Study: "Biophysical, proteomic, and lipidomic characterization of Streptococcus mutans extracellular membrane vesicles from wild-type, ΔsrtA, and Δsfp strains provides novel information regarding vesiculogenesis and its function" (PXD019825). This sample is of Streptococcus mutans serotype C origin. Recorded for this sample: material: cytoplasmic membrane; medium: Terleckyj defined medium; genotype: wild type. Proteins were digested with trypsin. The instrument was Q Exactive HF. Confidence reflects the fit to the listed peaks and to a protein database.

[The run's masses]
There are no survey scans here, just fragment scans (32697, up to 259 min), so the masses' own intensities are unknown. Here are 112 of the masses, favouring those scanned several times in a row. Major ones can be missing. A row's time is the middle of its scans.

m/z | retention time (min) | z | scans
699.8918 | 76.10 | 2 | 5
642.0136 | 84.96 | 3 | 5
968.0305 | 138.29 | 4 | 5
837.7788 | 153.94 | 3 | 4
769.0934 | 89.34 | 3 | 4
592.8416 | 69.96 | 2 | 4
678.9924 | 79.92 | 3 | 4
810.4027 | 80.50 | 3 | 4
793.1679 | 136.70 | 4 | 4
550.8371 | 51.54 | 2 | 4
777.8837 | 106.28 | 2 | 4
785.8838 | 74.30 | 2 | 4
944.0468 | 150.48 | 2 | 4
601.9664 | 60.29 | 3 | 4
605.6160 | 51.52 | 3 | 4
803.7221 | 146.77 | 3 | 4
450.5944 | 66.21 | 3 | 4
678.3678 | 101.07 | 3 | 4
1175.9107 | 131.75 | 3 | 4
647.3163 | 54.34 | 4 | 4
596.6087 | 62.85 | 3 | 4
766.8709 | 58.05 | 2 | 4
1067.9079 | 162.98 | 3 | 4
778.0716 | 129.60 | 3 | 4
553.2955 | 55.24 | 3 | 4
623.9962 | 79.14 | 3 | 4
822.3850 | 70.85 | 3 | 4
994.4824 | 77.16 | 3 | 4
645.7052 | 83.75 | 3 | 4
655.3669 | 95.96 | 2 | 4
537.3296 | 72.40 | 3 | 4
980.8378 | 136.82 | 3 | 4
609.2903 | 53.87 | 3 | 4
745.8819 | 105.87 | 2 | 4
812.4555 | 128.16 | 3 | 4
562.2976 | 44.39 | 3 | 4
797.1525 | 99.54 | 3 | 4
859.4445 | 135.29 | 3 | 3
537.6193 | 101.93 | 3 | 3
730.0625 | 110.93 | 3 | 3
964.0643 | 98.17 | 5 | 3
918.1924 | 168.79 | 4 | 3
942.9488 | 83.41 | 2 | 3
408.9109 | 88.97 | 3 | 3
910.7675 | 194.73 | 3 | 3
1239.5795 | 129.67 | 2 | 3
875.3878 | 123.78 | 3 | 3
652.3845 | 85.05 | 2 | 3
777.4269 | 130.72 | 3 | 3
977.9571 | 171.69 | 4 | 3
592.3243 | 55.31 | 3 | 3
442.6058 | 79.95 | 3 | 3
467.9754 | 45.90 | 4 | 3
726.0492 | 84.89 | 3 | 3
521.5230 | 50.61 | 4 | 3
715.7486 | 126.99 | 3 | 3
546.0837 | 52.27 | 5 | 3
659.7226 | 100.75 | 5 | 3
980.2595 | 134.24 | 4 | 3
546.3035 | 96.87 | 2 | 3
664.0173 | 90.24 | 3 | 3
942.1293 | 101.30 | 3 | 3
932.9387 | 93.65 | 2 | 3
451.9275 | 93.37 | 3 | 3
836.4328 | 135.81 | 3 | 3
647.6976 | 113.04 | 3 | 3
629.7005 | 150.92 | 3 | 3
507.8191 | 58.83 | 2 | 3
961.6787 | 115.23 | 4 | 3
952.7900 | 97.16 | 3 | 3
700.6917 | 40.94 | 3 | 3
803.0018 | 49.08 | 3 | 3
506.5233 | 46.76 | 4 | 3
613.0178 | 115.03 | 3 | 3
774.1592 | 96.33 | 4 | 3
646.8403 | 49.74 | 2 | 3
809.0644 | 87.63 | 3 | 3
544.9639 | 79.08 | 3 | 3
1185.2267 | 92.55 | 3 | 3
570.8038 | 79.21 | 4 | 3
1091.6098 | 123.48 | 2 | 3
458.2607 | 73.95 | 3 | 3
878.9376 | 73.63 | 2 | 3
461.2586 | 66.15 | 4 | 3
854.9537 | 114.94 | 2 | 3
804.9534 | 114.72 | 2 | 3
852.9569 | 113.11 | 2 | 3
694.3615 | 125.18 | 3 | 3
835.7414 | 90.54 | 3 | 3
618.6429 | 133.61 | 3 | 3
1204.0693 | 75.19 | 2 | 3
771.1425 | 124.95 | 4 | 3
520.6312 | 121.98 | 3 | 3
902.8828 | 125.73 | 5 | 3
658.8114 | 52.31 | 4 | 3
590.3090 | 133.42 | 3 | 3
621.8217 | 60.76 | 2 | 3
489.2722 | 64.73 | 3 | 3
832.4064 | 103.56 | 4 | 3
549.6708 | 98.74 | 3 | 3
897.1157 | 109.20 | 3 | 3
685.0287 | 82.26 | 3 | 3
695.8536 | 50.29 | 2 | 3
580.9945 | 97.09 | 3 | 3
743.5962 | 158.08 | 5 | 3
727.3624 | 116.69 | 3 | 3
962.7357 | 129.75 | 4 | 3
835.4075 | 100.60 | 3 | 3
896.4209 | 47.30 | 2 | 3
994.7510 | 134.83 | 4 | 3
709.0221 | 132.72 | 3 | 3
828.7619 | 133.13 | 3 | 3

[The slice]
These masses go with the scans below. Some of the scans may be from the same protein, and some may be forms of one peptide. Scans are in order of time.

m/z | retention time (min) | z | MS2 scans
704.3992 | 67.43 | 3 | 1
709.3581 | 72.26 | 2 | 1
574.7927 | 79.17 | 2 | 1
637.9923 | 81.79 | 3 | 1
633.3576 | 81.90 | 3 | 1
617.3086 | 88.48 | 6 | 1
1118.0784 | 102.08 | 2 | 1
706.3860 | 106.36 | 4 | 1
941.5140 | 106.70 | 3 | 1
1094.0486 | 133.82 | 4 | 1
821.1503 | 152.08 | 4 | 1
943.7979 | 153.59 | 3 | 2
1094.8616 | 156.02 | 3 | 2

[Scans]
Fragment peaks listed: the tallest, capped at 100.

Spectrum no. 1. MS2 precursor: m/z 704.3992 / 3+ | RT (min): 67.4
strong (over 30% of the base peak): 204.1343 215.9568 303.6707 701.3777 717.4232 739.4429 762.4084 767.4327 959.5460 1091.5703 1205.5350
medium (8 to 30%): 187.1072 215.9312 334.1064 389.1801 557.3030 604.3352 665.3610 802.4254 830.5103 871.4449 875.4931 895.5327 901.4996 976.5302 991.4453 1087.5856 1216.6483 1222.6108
Annotated peaks: 604.3352 y5, 717.4232 y6 +I, 830.5103 y7 +I, 959.5460 y8 +E, 1216.6483 y10 +EQ, 557.3030 b5, 767.4327 b7 +PI, 895.5327 b8 +K, 739.4429 a7
Call: GRELTPIKEQEIISQLTR [0.90]
From: Aspartokinase (akh, Q8DSM8)
Looks chimeric with: LGNKETLDVQIVTPENITK, 3+, precursor 704.72. Ions: 701.3777 y6, 802.4254 y7, 871.4449 b8, 901.4996 y8

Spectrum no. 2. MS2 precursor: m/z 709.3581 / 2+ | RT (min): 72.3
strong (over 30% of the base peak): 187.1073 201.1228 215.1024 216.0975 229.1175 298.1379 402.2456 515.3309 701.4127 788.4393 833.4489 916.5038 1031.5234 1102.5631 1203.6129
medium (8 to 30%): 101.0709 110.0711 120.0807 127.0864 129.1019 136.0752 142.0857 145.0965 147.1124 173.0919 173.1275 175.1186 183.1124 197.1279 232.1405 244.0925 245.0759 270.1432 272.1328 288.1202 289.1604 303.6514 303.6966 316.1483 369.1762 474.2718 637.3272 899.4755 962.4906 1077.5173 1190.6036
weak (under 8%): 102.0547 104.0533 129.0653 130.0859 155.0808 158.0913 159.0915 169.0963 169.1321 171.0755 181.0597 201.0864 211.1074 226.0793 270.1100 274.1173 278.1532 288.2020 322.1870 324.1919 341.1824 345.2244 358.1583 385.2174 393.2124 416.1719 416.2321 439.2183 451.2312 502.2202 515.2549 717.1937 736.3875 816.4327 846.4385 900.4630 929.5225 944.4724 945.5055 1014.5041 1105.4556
Annotated peaks: 175.1186 y1 +R, 289.1604 y2 +N, 402.2456 y3 +I, 515.3309 y4 +I, 701.4127 y5 +W, 788.4393 y6 +S, 916.5038 y7 +Q, 1031.5234 y8 +D, 1102.5631 y9 +A, 1203.6129 y10 +T, 215.1024 b2 +DV, 316.1483 b3 +T, 502.2202 b5 +AD, 158.0913 y1-NH3, 272.1328 y2-NH3, 385.2174 y3-NH3, 899.4755 y7-NH3, 1014.5041 y8-NH3, 298.1379 b3-H2O, 369.1762 b4-H2O, 187.1073 a2, 145.0965 internal TA-CO, 155.0808 internal TA-H2O, 173.0919 internal TA, 173.1275 internal VT-CO, 183.1124 internal VT-H2O, 201.1228 internal VT, 216.0975 internal QS, 244.0925 internal DQ, 270.1100 internal TAD-H2O, 274.1173 internal SW, 288.1202 internal TAD, 101.0709 imm. Q, 159.0915 imm. W
Call: DVTADQSWIINR [0.99]
From: Aspartokinase (akh, Q8DSM8)

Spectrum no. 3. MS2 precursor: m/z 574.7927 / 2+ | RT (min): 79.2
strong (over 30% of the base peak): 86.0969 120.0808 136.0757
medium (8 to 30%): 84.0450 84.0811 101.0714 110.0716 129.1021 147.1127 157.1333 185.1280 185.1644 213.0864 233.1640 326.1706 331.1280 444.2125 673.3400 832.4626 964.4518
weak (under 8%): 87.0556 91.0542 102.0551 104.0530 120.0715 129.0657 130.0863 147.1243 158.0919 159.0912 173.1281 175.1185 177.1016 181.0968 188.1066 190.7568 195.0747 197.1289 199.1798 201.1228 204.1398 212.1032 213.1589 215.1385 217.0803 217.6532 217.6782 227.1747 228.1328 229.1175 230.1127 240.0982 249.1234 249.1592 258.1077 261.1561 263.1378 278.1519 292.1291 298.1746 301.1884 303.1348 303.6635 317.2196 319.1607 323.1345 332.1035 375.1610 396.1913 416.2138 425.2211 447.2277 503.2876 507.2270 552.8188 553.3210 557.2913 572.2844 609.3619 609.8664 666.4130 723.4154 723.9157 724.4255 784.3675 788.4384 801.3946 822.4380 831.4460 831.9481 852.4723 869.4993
Annotated peaks: 147.1127 y1 +K, 278.1519 y2 +M, 425.2211 y3 +F, 572.2844 y4 +F, 673.3400 y5 +T, 801.3946 y6 +Q, 964.4518 y7 +Y, 185.1280 b2 +AL, 129.1021 y1-H2O, 130.0863 y1-NH3, 784.3675 y6-NH3, 157.1333 a2, 212.1032 internal QT-H2O, 230.1127 internal QT, 249.1234 internal TF, 292.1291 internal YQ, 396.1913 internal TFF, 84.0450 imm. Q-NH3, 84.0811 imm. K-NH3, 86.0969 imm. L/I, 101.0714 imm. Q, 104.0530 imm. M, 120.0808 imm. F, 136.0757 imm. Y
Call: ALYQTFFMK [0.99]
From: Aspartokinase (akh, Q8DSM8)

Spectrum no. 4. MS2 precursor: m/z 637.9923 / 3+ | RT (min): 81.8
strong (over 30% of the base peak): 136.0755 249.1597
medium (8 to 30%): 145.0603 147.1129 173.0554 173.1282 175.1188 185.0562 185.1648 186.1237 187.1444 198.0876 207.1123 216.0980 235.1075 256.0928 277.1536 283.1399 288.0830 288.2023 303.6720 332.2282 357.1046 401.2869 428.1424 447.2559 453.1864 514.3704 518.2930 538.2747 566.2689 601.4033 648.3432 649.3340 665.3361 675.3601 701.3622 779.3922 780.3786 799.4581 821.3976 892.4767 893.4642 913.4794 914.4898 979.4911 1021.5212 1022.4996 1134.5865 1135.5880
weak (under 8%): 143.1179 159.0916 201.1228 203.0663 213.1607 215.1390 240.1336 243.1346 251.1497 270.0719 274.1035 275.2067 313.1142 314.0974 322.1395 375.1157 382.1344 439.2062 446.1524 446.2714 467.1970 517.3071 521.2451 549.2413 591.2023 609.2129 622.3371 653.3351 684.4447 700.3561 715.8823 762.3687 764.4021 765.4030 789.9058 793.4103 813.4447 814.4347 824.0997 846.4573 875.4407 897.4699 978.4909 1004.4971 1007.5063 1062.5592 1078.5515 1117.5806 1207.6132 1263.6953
Annotated peaks: 175.1188 y1 +R, 288.2023 y2 +L, 401.2869 y3 +I, 514.3704 y4 +I, 601.4033 y5 +S, 978.4909 y8 +DDM(ox), 453.1864 b3 +WEH, 566.2689 b4 +I, 821.3976 b7 +PTG, 914.4898 y8-CH4SO, 665.3361 y12-NH3++, 538.2747 a4, 159.0916 imm. W
Call: WEHIPTGIDDM(ox)SIILR [0.99]
From: Aspartokinase (akh, Q8DSM8)

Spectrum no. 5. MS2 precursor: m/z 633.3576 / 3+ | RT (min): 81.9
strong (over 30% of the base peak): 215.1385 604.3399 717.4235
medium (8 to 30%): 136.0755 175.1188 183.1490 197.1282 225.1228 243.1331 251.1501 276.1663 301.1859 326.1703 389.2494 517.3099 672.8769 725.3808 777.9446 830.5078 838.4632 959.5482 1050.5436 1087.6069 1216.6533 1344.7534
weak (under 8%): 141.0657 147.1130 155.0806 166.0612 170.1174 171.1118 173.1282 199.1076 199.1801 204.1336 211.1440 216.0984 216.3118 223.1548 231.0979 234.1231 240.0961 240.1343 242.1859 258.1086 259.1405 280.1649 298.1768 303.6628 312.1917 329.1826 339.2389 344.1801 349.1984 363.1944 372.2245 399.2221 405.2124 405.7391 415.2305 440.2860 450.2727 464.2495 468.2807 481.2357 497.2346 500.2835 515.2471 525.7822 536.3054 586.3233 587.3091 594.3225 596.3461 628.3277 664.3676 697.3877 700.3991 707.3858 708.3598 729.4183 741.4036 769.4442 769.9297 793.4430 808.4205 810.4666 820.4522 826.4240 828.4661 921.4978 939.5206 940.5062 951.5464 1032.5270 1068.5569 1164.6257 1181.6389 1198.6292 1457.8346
Relative to scan 1, the neutral mass is about 213.12 Da lighter. Shared peaks include scan 1's y5, y6, y7, y8 and y10. Shifted by that mass: that scan's b5 to 344.1801 (b3 here).
Annotated peaks: 175.1188 y1 +R, 276.1663 y2 +T, 389.2494 y3 +L, 517.3099 y4 +Q, 604.3399 y5 +S, 717.4235 y6 +I, 830.5078 y7 +I, 959.5482 y8 +E, 1087.6069 y9 +Q, 1216.6533 y10 +E, 1344.7534 y11 +K, 672.8769 y11++, 1457.8346 y12 +I, 729.4183 y12++, 777.9446 y13++ +P, 828.4661 y14++ +T, 243.1331 b2 +EL, 344.1801 b3 +T, 939.5206 b8, 1068.5569 b9 +E, 1181.6389 b10 +I, 259.1405 y2-NH3, 372.2245 y3-NH3, 500.2835 y4-NH3, 586.3233 y5-H2O, 587.3091 y5-NH3, 700.3991 y6-NH3, 1198.6292 y10-H2O, 664.3676 y11-NH3++, 225.1228 b2-H2O, 326.1703 b3-H2O, 536.3054 b5-H2O, 793.4430 b7-H2O, 921.4978 b8-H2O, 1050.5436 b9-H2O, 215.1385 a2, 171.1118 internal TP-CO, 183.1490 internal PI-CO, 199.1076 internal TP, 211.1440 internal PI, 216.0984 internal SQ, 240.0961 internal EQ-H2O, 242.1859 internal IK, 258.1086 internal EQ, 312.1917 internal LTP, 329.1826 internal ISQ, 339.2389 internal PIK, 440.2860 internal TPIK, 468.2807 internal PIKE, 515.2471 internal KEQE, 725.3808 internal PIKEQE
Call: ELTPIKEQEIISQLTR [0.99]
From: Aspartokinase (akh, Q8DSM8)

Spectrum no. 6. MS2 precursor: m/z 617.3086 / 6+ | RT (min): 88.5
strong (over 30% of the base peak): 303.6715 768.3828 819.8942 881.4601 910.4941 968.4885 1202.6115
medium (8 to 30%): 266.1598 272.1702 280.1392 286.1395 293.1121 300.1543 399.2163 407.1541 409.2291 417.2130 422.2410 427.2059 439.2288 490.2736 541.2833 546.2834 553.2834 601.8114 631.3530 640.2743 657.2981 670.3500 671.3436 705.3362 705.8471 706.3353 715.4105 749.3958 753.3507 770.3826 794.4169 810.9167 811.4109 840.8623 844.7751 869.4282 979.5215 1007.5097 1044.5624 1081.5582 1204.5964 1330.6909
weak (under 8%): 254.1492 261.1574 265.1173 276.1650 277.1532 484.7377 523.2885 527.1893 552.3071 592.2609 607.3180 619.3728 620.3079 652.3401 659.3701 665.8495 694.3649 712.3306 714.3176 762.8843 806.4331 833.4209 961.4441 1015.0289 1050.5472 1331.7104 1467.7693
Annotated peaks: 439.2288 y3 +TYR, 552.3071 y4 +L, 768.3828 y6 +SE, 881.4601 y7 +I, 968.4885 y8 +S, 553.2834 y9++ +H, 1202.6115 y10 +P, 601.8114 y10++, 1330.6909 y11 +K, 665.8495 y11++, 1467.7693 y12 +H, 910.4941 y16++, 749.3958 y20+++, 300.1543 b3 +ADL, 592.2609 b5 +YE, 254.1492 internal PGV, 280.1392 internal AAH, 286.1395 internal DGI, 407.1541 internal YEN, 427.2059 internal FAAH, 490.2736 internal PGVVH
Call: ADLYENFTDVDGIFAAHPGVVHKPHSISELTYR [0.90]
From: Aspartokinase (akh, Q8DSM8)

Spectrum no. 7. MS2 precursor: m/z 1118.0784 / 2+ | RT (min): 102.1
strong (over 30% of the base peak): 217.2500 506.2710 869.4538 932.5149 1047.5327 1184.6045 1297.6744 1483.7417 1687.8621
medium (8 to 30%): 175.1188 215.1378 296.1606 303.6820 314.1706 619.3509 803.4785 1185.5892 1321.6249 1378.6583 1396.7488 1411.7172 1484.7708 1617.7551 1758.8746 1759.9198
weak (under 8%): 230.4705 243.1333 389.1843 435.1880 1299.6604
Annotated peaks: 175.1188 y1 +R, 506.2710 y4 +PAY, 619.3509 y5 +I, 803.4785 y7 +AL, 932.5149 y8 +E, 1047.5327 y9 +D, 1184.6045 y10 +H, 1297.6744 y11 +L, 1396.7488 y12 +V, 1687.8621 y15 +GFS, 243.1333 b2 +EL, 314.1706 b3 +A, 296.1606 b3-H2O, 215.1378 a2
Call: ELAYAGFSVLHDEALIPAYR [0.99]
From: Aspartokinase (akh, Q8DSM8)

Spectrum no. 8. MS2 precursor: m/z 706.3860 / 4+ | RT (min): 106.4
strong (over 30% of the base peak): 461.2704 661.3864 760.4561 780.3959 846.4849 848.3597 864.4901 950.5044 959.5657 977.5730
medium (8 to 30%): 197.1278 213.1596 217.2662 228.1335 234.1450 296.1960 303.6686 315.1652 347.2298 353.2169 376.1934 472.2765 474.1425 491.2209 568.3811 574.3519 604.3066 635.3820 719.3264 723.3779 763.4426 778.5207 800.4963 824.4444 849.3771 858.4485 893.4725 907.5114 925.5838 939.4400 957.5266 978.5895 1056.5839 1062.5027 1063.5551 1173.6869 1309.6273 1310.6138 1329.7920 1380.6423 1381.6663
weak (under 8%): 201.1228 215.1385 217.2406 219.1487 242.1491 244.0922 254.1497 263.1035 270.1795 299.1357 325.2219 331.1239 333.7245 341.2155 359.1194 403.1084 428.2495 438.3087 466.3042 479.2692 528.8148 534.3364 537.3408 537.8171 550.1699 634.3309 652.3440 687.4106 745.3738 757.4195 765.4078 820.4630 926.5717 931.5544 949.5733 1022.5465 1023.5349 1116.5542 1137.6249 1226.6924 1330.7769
Annotated peaks: 234.1450 y2 +SK, 347.2298 y3 +L, 461.2704 y4 +N, 574.3519 y5 +I, 661.3864 y6 +S, 760.4561 y7 +V, 907.5114 y8 +F, 1022.5465 y9 +D, 1309.6273 y12 +GDD, 1380.6423 y13 +A, 213.1596 b2 +IV, 534.3364 b5 +LAH, 635.3820 b6 +T, 763.4426 b8 +GA, 864.4901 b9 +T, 977.5730 b10 +I, 537.8171 b11++ +P, 1173.6869 b12 +V, 1329.7920 b14 +VG, 846.4849 b9-H2O, 959.5657 b10-H2O, 528.8148 b11-H2O++, 949.5733 a10, 197.1278 internal PV, 201.1228 internal SI, 215.1385 internal TI, 228.1335 internal IN, 242.1491 internal GIA, 244.0922 internal AGD, 263.1035 internal DF, 270.1795 internal VGI, 296.1960 internal PVV, 315.1652 internal SIN, 341.2155 internal INL, 353.2169 internal PVVG, 359.1194 internal AGDD, 403.1084 internal GDDD, 428.2495 internal SINL, 466.3042 internal PVVGI, 537.3408 internal PVVGIA
Call: IVLAHTGATIPVVGIAGDDDFVSINLSK [0.99]
From: Aspartokinase (akh, Q8DSM8)
Looks chimeric with: IKSDSDVLVVIGIGGSYLGAR, 3+, precursor 707.06. Ions: 723.3779 y7, 745.3738 b7, 780.3959 y8, 858.4485 b8, 950.5044 y10, 957.5266 b9, 1056.5839 b10, 1226.6924 b12

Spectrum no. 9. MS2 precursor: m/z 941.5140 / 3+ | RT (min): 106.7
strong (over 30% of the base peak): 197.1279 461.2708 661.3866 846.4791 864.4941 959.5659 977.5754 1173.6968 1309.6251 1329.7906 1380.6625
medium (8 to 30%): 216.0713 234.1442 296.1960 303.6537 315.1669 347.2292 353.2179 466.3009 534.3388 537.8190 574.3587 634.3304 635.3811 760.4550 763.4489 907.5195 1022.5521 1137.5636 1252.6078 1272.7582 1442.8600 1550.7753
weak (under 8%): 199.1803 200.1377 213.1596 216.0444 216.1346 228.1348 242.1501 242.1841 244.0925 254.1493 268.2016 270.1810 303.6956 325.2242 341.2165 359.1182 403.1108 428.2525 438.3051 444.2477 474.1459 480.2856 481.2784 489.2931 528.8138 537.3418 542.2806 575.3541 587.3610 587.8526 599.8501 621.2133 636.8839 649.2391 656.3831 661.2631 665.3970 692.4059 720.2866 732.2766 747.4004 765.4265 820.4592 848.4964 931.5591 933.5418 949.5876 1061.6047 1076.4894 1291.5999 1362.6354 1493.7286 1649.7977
The same neutral mass as scan 8, in a different charge state and at about the same time. Recurring here: that scan's y4, y5, y6, y7, y8, y9, y12 and y13.
Annotated peaks: 234.1442 y2 +SK, 347.2292 y3 +L, 461.2708 y4 +N, 574.3587 y5 +I, 661.3866 y6 +S, 760.4550 y7 +V, 907.5195 y8 +F, 1022.5521 y9 +D, 1137.5636 y10 +D, 1252.6078 y11 +D, 1309.6251 y12 +G, 1380.6625 y13 +A, 1493.7286 y14 +I, 1550.7753 y15 +G, 213.1596 b2 +IV, 534.3388 b5 +LAH, 635.3811 b6 +T, 692.4059 b7 +G, 763.4489 b8 +A, 864.4941 b9 +T, 977.5754 b10 +I, 489.2931 b10++, 537.8190 b11++ +P, 1173.6968 b12 +V, 587.3610 b12++, 1272.7582 b13 +V, 636.8839 b13++, 1329.7906 b14 +G, 665.3970 b14++, 1442.8600 b15 +I, 216.1346 y2-H2O, 444.2477 y4-NH3, 1291.5999 y12-H2O, 1362.6354 y13-H2O, 846.4791 b9-H2O, 959.5659 b10-H2O, 480.2856 b10-H2O++, 528.8138 b11-H2O++, 656.3831 b14-H2O++, 949.5876 a10, 197.1279 internal PV, 200.1377 internal IN-CO, 228.1348 internal IN, 242.1501 internal GIA, 244.0925 internal AGD, 270.1810 internal VGI, 296.1960 internal PVV, 315.1669 internal SIN, 341.2165 internal INL, 353.2179 internal PVVG, 359.1182 internal AGDD, 403.1108 internal GDDD, 428.2525 internal SINL, 466.3009 internal PVVGI, 537.3418 internal PVVGIA
Call: IVLAHTGATIPVVGIAGDDDFVSINLSK [0.99]
From: Aspartokinase (akh, Q8DSM8)

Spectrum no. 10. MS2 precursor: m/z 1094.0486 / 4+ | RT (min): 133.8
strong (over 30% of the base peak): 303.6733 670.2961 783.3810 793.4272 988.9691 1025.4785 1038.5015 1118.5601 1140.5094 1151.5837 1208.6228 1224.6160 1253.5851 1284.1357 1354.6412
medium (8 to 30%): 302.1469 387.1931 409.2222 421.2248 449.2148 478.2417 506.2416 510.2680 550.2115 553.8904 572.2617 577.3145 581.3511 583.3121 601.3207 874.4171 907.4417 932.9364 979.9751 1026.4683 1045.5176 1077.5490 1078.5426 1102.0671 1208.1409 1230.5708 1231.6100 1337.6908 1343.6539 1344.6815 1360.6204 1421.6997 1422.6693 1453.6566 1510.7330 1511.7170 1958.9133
Annotated peaks: 409.2222 y3 +FSR, 510.2680 y4 +T, 670.2961 y5 +C(cam), 783.3810 y6 +I, 1025.4785 y8 +NQ, 1140.5094 y9 +D, 1253.5851 y10 +I, 1354.6412 y11 +T, 1510.7330 y13 +GV, 1958.9133 y17, 979.9751 y17++, 1045.5176 b18++, 1102.0671 b19++ +L, 1151.5837 b20++ +V, 1208.1409 b21++ +I, 1077.5490 y19-NH3++, 449.2148 internal PGFF, 506.2416 internal PGFFG, 550.2115 internal PSSYD
Call: IIPSSYDKLEELRDSDEVLVIPGFFGVTIDNQIC(cam)TFSR [0.90]
From: Aspartokinase (akh, Q8DSM8)

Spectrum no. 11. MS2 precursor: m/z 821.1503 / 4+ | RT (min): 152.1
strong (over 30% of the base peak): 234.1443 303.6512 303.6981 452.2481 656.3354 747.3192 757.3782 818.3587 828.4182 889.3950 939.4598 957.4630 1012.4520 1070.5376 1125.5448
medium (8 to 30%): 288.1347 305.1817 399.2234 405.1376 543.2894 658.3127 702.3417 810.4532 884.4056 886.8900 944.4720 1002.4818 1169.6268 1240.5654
Annotated peaks: 747.3192 y7, 818.3587 y8 +A, 889.3950 y9 +A, 1002.4818 y10 +L, 399.2234 b4, 810.4532 b8
Call: AIVDLANLPIEDNDFLYDTFLAAGEDNNAK [0.60]
From: Aspartokinase (akh, Q8DSM8), if the peptide is right

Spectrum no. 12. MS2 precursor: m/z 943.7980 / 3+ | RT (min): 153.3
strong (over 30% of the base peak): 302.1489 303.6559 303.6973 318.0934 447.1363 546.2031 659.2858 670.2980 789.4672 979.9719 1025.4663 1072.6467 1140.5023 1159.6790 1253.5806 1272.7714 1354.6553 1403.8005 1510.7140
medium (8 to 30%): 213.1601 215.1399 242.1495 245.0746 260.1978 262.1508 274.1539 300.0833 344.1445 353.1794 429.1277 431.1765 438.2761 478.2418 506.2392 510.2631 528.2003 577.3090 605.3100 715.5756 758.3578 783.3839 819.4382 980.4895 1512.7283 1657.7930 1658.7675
Compared with scan 10, the neutral mass is about 1543.79 Da lighter. The peaks in common include scan 10's y5, y6, y8, y9, y10, y11, y13 and y17++.
Annotated peaks: 262.1508 y2 +SR, 510.2631 y4 +TF, 670.2980 y5 +C(cam), 783.3839 y6 +I, 1025.4663 y8 +NQ, 1140.5023 y9 +D, 1253.5806 y10 +I, 1354.6553 y11 +T, 1510.7140 y13 +GV, 1657.7930 y14 +F, 979.9719 y17++ +PGF, 318.0934 b3 +DSD, 447.1363 b4 +E, 546.2031 b5 +V, 659.2858 b6 +L, 758.3578 b7 +V, 300.0833 b3-H2O, 429.1277 b4-H2O, 528.2003 b5-H2O, 213.1601 internal VL, 215.1399 internal TI, 242.1495 internal QI, 245.0746 internal DE, 302.1489 internal PGF, 344.1445 internal DEV, 431.1765 internal SDEV, 506.2392 internal PGFFG, 605.3100 internal PGFFGV
Call: DSDEVLVIPGFFGVTIDNQIC(cam)TFSR [0.99]
From: Aspartokinase (akh, Q8DSM8)

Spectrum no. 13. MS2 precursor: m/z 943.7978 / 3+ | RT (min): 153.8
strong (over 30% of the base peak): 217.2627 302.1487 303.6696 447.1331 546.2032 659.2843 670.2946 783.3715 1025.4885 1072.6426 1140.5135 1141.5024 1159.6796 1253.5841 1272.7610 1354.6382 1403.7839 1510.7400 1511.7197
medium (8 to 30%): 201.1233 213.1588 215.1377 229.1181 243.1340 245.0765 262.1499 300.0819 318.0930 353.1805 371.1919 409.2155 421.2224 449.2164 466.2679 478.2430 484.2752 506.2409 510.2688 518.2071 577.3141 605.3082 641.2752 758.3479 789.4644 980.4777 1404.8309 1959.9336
The same precursor as scan 12. Shared peaks include that scan's y4, y5, y6, y8, y9, y10, y11 and y13.
Annotated peaks: 262.1499 y2 +SR, 409.2155 y3 +F, 510.2688 y4 +T, 670.2946 y5 +C(cam), 783.3715 y6 +I, 1025.4885 y8 +NQ, 1140.5135 y9 +D, 1253.5841 y10 +I, 1354.6382 y11 +T, 1510.7400 y13 +GV, 318.0930 b3 +DSD, 447.1331 b4 +E, 546.2032 b5 +V, 659.2843 b6 +L, 758.3479 b7 +V, 300.0819 b3-H2O, 641.2752 b6-H2O, 518.2071 a5, 201.1233 internal VT, 213.1588 internal VL, 215.1377 internal TI, 229.1181 internal EV, 245.0765 internal DE, 302.1487 internal PGF, 449.2164 internal PGFF, 506.2409 internal PGFFG, 605.3082 internal PGFFGV
Call: DSDEVLVIPGFFGVTIDNQIC(cam)TFSR [0.99]
From: Aspartokinase (akh, Q8DSM8)

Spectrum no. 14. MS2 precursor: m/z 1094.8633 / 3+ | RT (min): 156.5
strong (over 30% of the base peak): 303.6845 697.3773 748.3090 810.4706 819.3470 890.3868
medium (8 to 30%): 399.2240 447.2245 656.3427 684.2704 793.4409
Annotated peaks: 447.2245 y4, 748.3090 y7 +GED, 819.3470 y8 +A, 890.3868 y9 +A, 399.2240 b4, 810.4706 b8, 793.4409 b8-NH3
Call: AIVDLANLPIEDNDFLYDTFLAAGEDNN(deam)AK [0.30]; alternatively AIVDLANLPIEDNDFLYDTFLAAGEDN(deam)NAK [0.25]
From: Aspartokinase (akh, Q8DSM8), if the peptide is right

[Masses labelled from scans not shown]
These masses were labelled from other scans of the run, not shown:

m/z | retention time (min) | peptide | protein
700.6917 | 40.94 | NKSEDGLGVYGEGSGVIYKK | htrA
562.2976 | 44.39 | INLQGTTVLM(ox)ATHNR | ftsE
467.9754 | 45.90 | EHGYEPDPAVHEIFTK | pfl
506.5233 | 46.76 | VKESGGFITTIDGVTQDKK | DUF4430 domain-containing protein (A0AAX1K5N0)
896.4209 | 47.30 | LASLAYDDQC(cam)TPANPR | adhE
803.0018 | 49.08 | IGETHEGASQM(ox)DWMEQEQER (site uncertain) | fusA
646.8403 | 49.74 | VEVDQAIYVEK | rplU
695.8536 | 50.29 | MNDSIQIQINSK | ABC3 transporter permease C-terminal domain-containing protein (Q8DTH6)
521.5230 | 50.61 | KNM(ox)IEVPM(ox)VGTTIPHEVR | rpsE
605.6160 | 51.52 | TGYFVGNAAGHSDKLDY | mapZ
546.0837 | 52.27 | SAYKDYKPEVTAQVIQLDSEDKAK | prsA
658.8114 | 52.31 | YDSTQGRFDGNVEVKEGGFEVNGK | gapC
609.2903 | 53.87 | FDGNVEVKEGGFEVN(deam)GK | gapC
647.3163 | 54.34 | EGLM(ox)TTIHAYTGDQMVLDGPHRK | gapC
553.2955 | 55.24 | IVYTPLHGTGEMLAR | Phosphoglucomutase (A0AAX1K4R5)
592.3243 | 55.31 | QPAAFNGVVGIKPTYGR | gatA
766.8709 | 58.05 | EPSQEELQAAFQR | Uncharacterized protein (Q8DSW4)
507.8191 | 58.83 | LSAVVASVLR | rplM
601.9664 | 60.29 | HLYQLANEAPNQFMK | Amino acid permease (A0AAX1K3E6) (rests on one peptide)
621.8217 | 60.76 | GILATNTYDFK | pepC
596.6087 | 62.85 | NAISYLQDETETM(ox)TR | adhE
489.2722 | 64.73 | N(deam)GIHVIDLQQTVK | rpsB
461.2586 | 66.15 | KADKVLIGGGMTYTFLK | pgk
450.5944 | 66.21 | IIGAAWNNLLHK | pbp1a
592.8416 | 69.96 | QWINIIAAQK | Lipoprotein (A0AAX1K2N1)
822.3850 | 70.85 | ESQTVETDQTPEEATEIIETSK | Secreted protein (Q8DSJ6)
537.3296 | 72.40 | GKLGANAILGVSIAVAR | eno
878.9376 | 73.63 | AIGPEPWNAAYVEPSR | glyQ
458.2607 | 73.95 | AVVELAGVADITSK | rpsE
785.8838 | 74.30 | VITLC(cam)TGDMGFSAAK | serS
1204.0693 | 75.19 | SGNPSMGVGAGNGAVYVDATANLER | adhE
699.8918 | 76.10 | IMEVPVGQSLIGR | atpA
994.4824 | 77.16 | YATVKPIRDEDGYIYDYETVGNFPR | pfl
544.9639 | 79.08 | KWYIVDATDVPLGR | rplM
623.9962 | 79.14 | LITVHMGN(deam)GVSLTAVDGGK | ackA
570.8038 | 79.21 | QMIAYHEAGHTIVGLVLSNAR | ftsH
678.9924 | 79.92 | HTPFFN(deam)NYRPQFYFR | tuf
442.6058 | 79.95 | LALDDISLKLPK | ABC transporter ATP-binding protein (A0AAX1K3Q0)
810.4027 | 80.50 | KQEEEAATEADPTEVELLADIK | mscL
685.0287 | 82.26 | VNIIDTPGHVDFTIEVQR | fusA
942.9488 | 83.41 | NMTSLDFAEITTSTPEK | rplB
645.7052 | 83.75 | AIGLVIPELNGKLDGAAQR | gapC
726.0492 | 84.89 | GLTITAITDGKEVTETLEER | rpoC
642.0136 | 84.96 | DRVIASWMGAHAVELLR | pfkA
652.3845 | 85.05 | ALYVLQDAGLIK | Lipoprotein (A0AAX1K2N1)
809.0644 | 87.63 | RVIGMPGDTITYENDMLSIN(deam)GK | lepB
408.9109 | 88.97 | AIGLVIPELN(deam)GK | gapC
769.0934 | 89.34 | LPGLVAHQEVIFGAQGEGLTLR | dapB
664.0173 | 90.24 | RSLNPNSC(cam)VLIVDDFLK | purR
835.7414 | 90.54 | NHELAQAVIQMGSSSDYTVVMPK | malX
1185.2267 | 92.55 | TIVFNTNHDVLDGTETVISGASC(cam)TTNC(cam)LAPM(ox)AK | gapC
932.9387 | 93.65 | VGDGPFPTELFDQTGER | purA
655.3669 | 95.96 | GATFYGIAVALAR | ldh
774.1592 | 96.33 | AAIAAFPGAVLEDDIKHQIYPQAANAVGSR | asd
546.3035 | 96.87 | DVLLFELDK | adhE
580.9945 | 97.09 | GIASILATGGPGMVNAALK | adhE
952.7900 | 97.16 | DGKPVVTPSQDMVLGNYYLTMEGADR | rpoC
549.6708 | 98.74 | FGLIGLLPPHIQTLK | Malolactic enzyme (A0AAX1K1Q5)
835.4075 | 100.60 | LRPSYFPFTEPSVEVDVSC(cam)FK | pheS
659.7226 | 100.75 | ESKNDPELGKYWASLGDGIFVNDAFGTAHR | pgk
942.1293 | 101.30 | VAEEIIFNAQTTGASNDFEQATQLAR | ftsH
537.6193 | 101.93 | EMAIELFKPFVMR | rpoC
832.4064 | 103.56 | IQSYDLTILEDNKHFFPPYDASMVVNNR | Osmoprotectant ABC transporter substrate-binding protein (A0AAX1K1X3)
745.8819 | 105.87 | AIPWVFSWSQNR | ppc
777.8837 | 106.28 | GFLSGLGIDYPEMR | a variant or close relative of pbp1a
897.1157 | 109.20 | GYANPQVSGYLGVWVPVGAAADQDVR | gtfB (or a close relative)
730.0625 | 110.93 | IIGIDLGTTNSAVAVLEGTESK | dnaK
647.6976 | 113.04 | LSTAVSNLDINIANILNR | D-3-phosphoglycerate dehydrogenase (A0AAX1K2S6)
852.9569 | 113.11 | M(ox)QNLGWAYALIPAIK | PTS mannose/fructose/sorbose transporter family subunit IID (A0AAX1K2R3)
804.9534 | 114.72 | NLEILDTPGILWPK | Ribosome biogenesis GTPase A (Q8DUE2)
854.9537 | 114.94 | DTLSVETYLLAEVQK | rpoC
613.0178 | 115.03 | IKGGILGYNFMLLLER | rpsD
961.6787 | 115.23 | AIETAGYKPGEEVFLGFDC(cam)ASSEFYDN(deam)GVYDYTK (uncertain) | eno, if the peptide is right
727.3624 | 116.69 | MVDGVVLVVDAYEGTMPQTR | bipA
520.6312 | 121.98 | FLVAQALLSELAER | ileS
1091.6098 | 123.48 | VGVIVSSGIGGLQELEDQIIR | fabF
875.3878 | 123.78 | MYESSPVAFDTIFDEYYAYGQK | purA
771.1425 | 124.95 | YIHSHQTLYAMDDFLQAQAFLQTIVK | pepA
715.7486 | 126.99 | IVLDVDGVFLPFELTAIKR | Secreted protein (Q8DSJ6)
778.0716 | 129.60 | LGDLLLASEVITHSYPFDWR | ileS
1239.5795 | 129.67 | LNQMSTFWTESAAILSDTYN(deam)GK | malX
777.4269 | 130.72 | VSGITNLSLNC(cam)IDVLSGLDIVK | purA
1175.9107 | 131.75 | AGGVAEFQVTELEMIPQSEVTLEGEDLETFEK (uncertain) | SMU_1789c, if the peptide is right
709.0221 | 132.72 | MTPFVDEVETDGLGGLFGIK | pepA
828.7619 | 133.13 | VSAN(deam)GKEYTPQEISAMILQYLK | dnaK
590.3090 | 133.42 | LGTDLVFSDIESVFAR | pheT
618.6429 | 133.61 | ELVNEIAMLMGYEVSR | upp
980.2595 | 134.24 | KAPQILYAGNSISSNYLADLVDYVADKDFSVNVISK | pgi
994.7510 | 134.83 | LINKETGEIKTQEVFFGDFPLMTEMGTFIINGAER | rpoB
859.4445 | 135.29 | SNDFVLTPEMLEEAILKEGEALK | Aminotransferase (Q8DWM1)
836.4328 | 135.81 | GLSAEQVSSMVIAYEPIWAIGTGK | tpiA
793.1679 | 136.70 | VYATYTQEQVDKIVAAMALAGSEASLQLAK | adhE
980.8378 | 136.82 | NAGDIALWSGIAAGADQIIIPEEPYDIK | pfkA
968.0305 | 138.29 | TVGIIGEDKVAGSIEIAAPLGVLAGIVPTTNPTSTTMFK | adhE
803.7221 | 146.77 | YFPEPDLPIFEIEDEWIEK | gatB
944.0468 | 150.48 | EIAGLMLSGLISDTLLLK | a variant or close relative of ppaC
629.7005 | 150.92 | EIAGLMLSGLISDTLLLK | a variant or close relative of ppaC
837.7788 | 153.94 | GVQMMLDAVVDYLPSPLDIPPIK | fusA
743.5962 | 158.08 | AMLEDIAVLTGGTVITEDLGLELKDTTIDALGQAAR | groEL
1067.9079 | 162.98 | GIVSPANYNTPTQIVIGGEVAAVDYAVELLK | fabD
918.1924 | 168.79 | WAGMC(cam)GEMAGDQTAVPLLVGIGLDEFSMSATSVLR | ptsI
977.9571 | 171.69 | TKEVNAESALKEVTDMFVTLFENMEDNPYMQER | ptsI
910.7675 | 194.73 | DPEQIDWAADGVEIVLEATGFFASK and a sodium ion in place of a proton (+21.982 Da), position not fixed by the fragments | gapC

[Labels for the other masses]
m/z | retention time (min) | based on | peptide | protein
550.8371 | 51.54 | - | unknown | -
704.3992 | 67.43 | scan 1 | GRELTPIKEQEIISQLTR | akh
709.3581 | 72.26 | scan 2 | DVTADQSWIINR | akh
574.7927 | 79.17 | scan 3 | ALYQTFFMK | akh
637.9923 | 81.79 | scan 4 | WEHIPTGIDDM(ox)SIILR | akh
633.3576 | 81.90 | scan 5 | ELTPIKEQEIISQLTR | akh
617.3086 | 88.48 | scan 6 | ADLYENFTDVDGIFAAHPGVVHKPHSISELTYR | akh
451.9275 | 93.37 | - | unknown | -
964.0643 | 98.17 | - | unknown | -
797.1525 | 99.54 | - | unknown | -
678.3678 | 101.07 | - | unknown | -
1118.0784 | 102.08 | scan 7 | ELAYAGFSVLHDEALIPAYR | akh
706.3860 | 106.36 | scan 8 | IVLAHTGATIPVVGIAGDDDFVSINLSK | akh
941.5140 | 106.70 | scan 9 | IVLAHTGATIPVVGIAGDDDFVSINLSK | akh
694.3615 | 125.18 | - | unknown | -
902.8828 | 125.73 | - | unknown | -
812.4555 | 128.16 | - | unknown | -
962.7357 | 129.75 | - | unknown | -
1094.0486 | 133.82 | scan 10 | IIPSSYDKLEELRDSDEVLVIPGFFGVTIDNQIC(cam)TFSR | akh
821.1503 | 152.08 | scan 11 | AIVDLANLPIEDNDFLYDTFLAAGEDNNAK (uncertain) | akh, if the peptide is right
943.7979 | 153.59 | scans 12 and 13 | DSDEVLVIPGFFGVTIDNQIC(cam)TFSR | akh
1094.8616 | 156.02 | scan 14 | AIVDLANLPIEDNDFLYDTFLAAGEDNN(deam)AK (only a guess) | akh, if the peptide is right

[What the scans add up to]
- Scans 1, 2, 3, 4, 5, 6, 7, 8, 9, 10, 12 and 13: 10 peptides of Aspartokinase (akh, Q8DSM8). These scans cover residues 64-75, 159-196, 212-244, 248-267, 287-314, 338-371 and 442-450 of its 452 residues. Scans 11 and 14 may belong here too.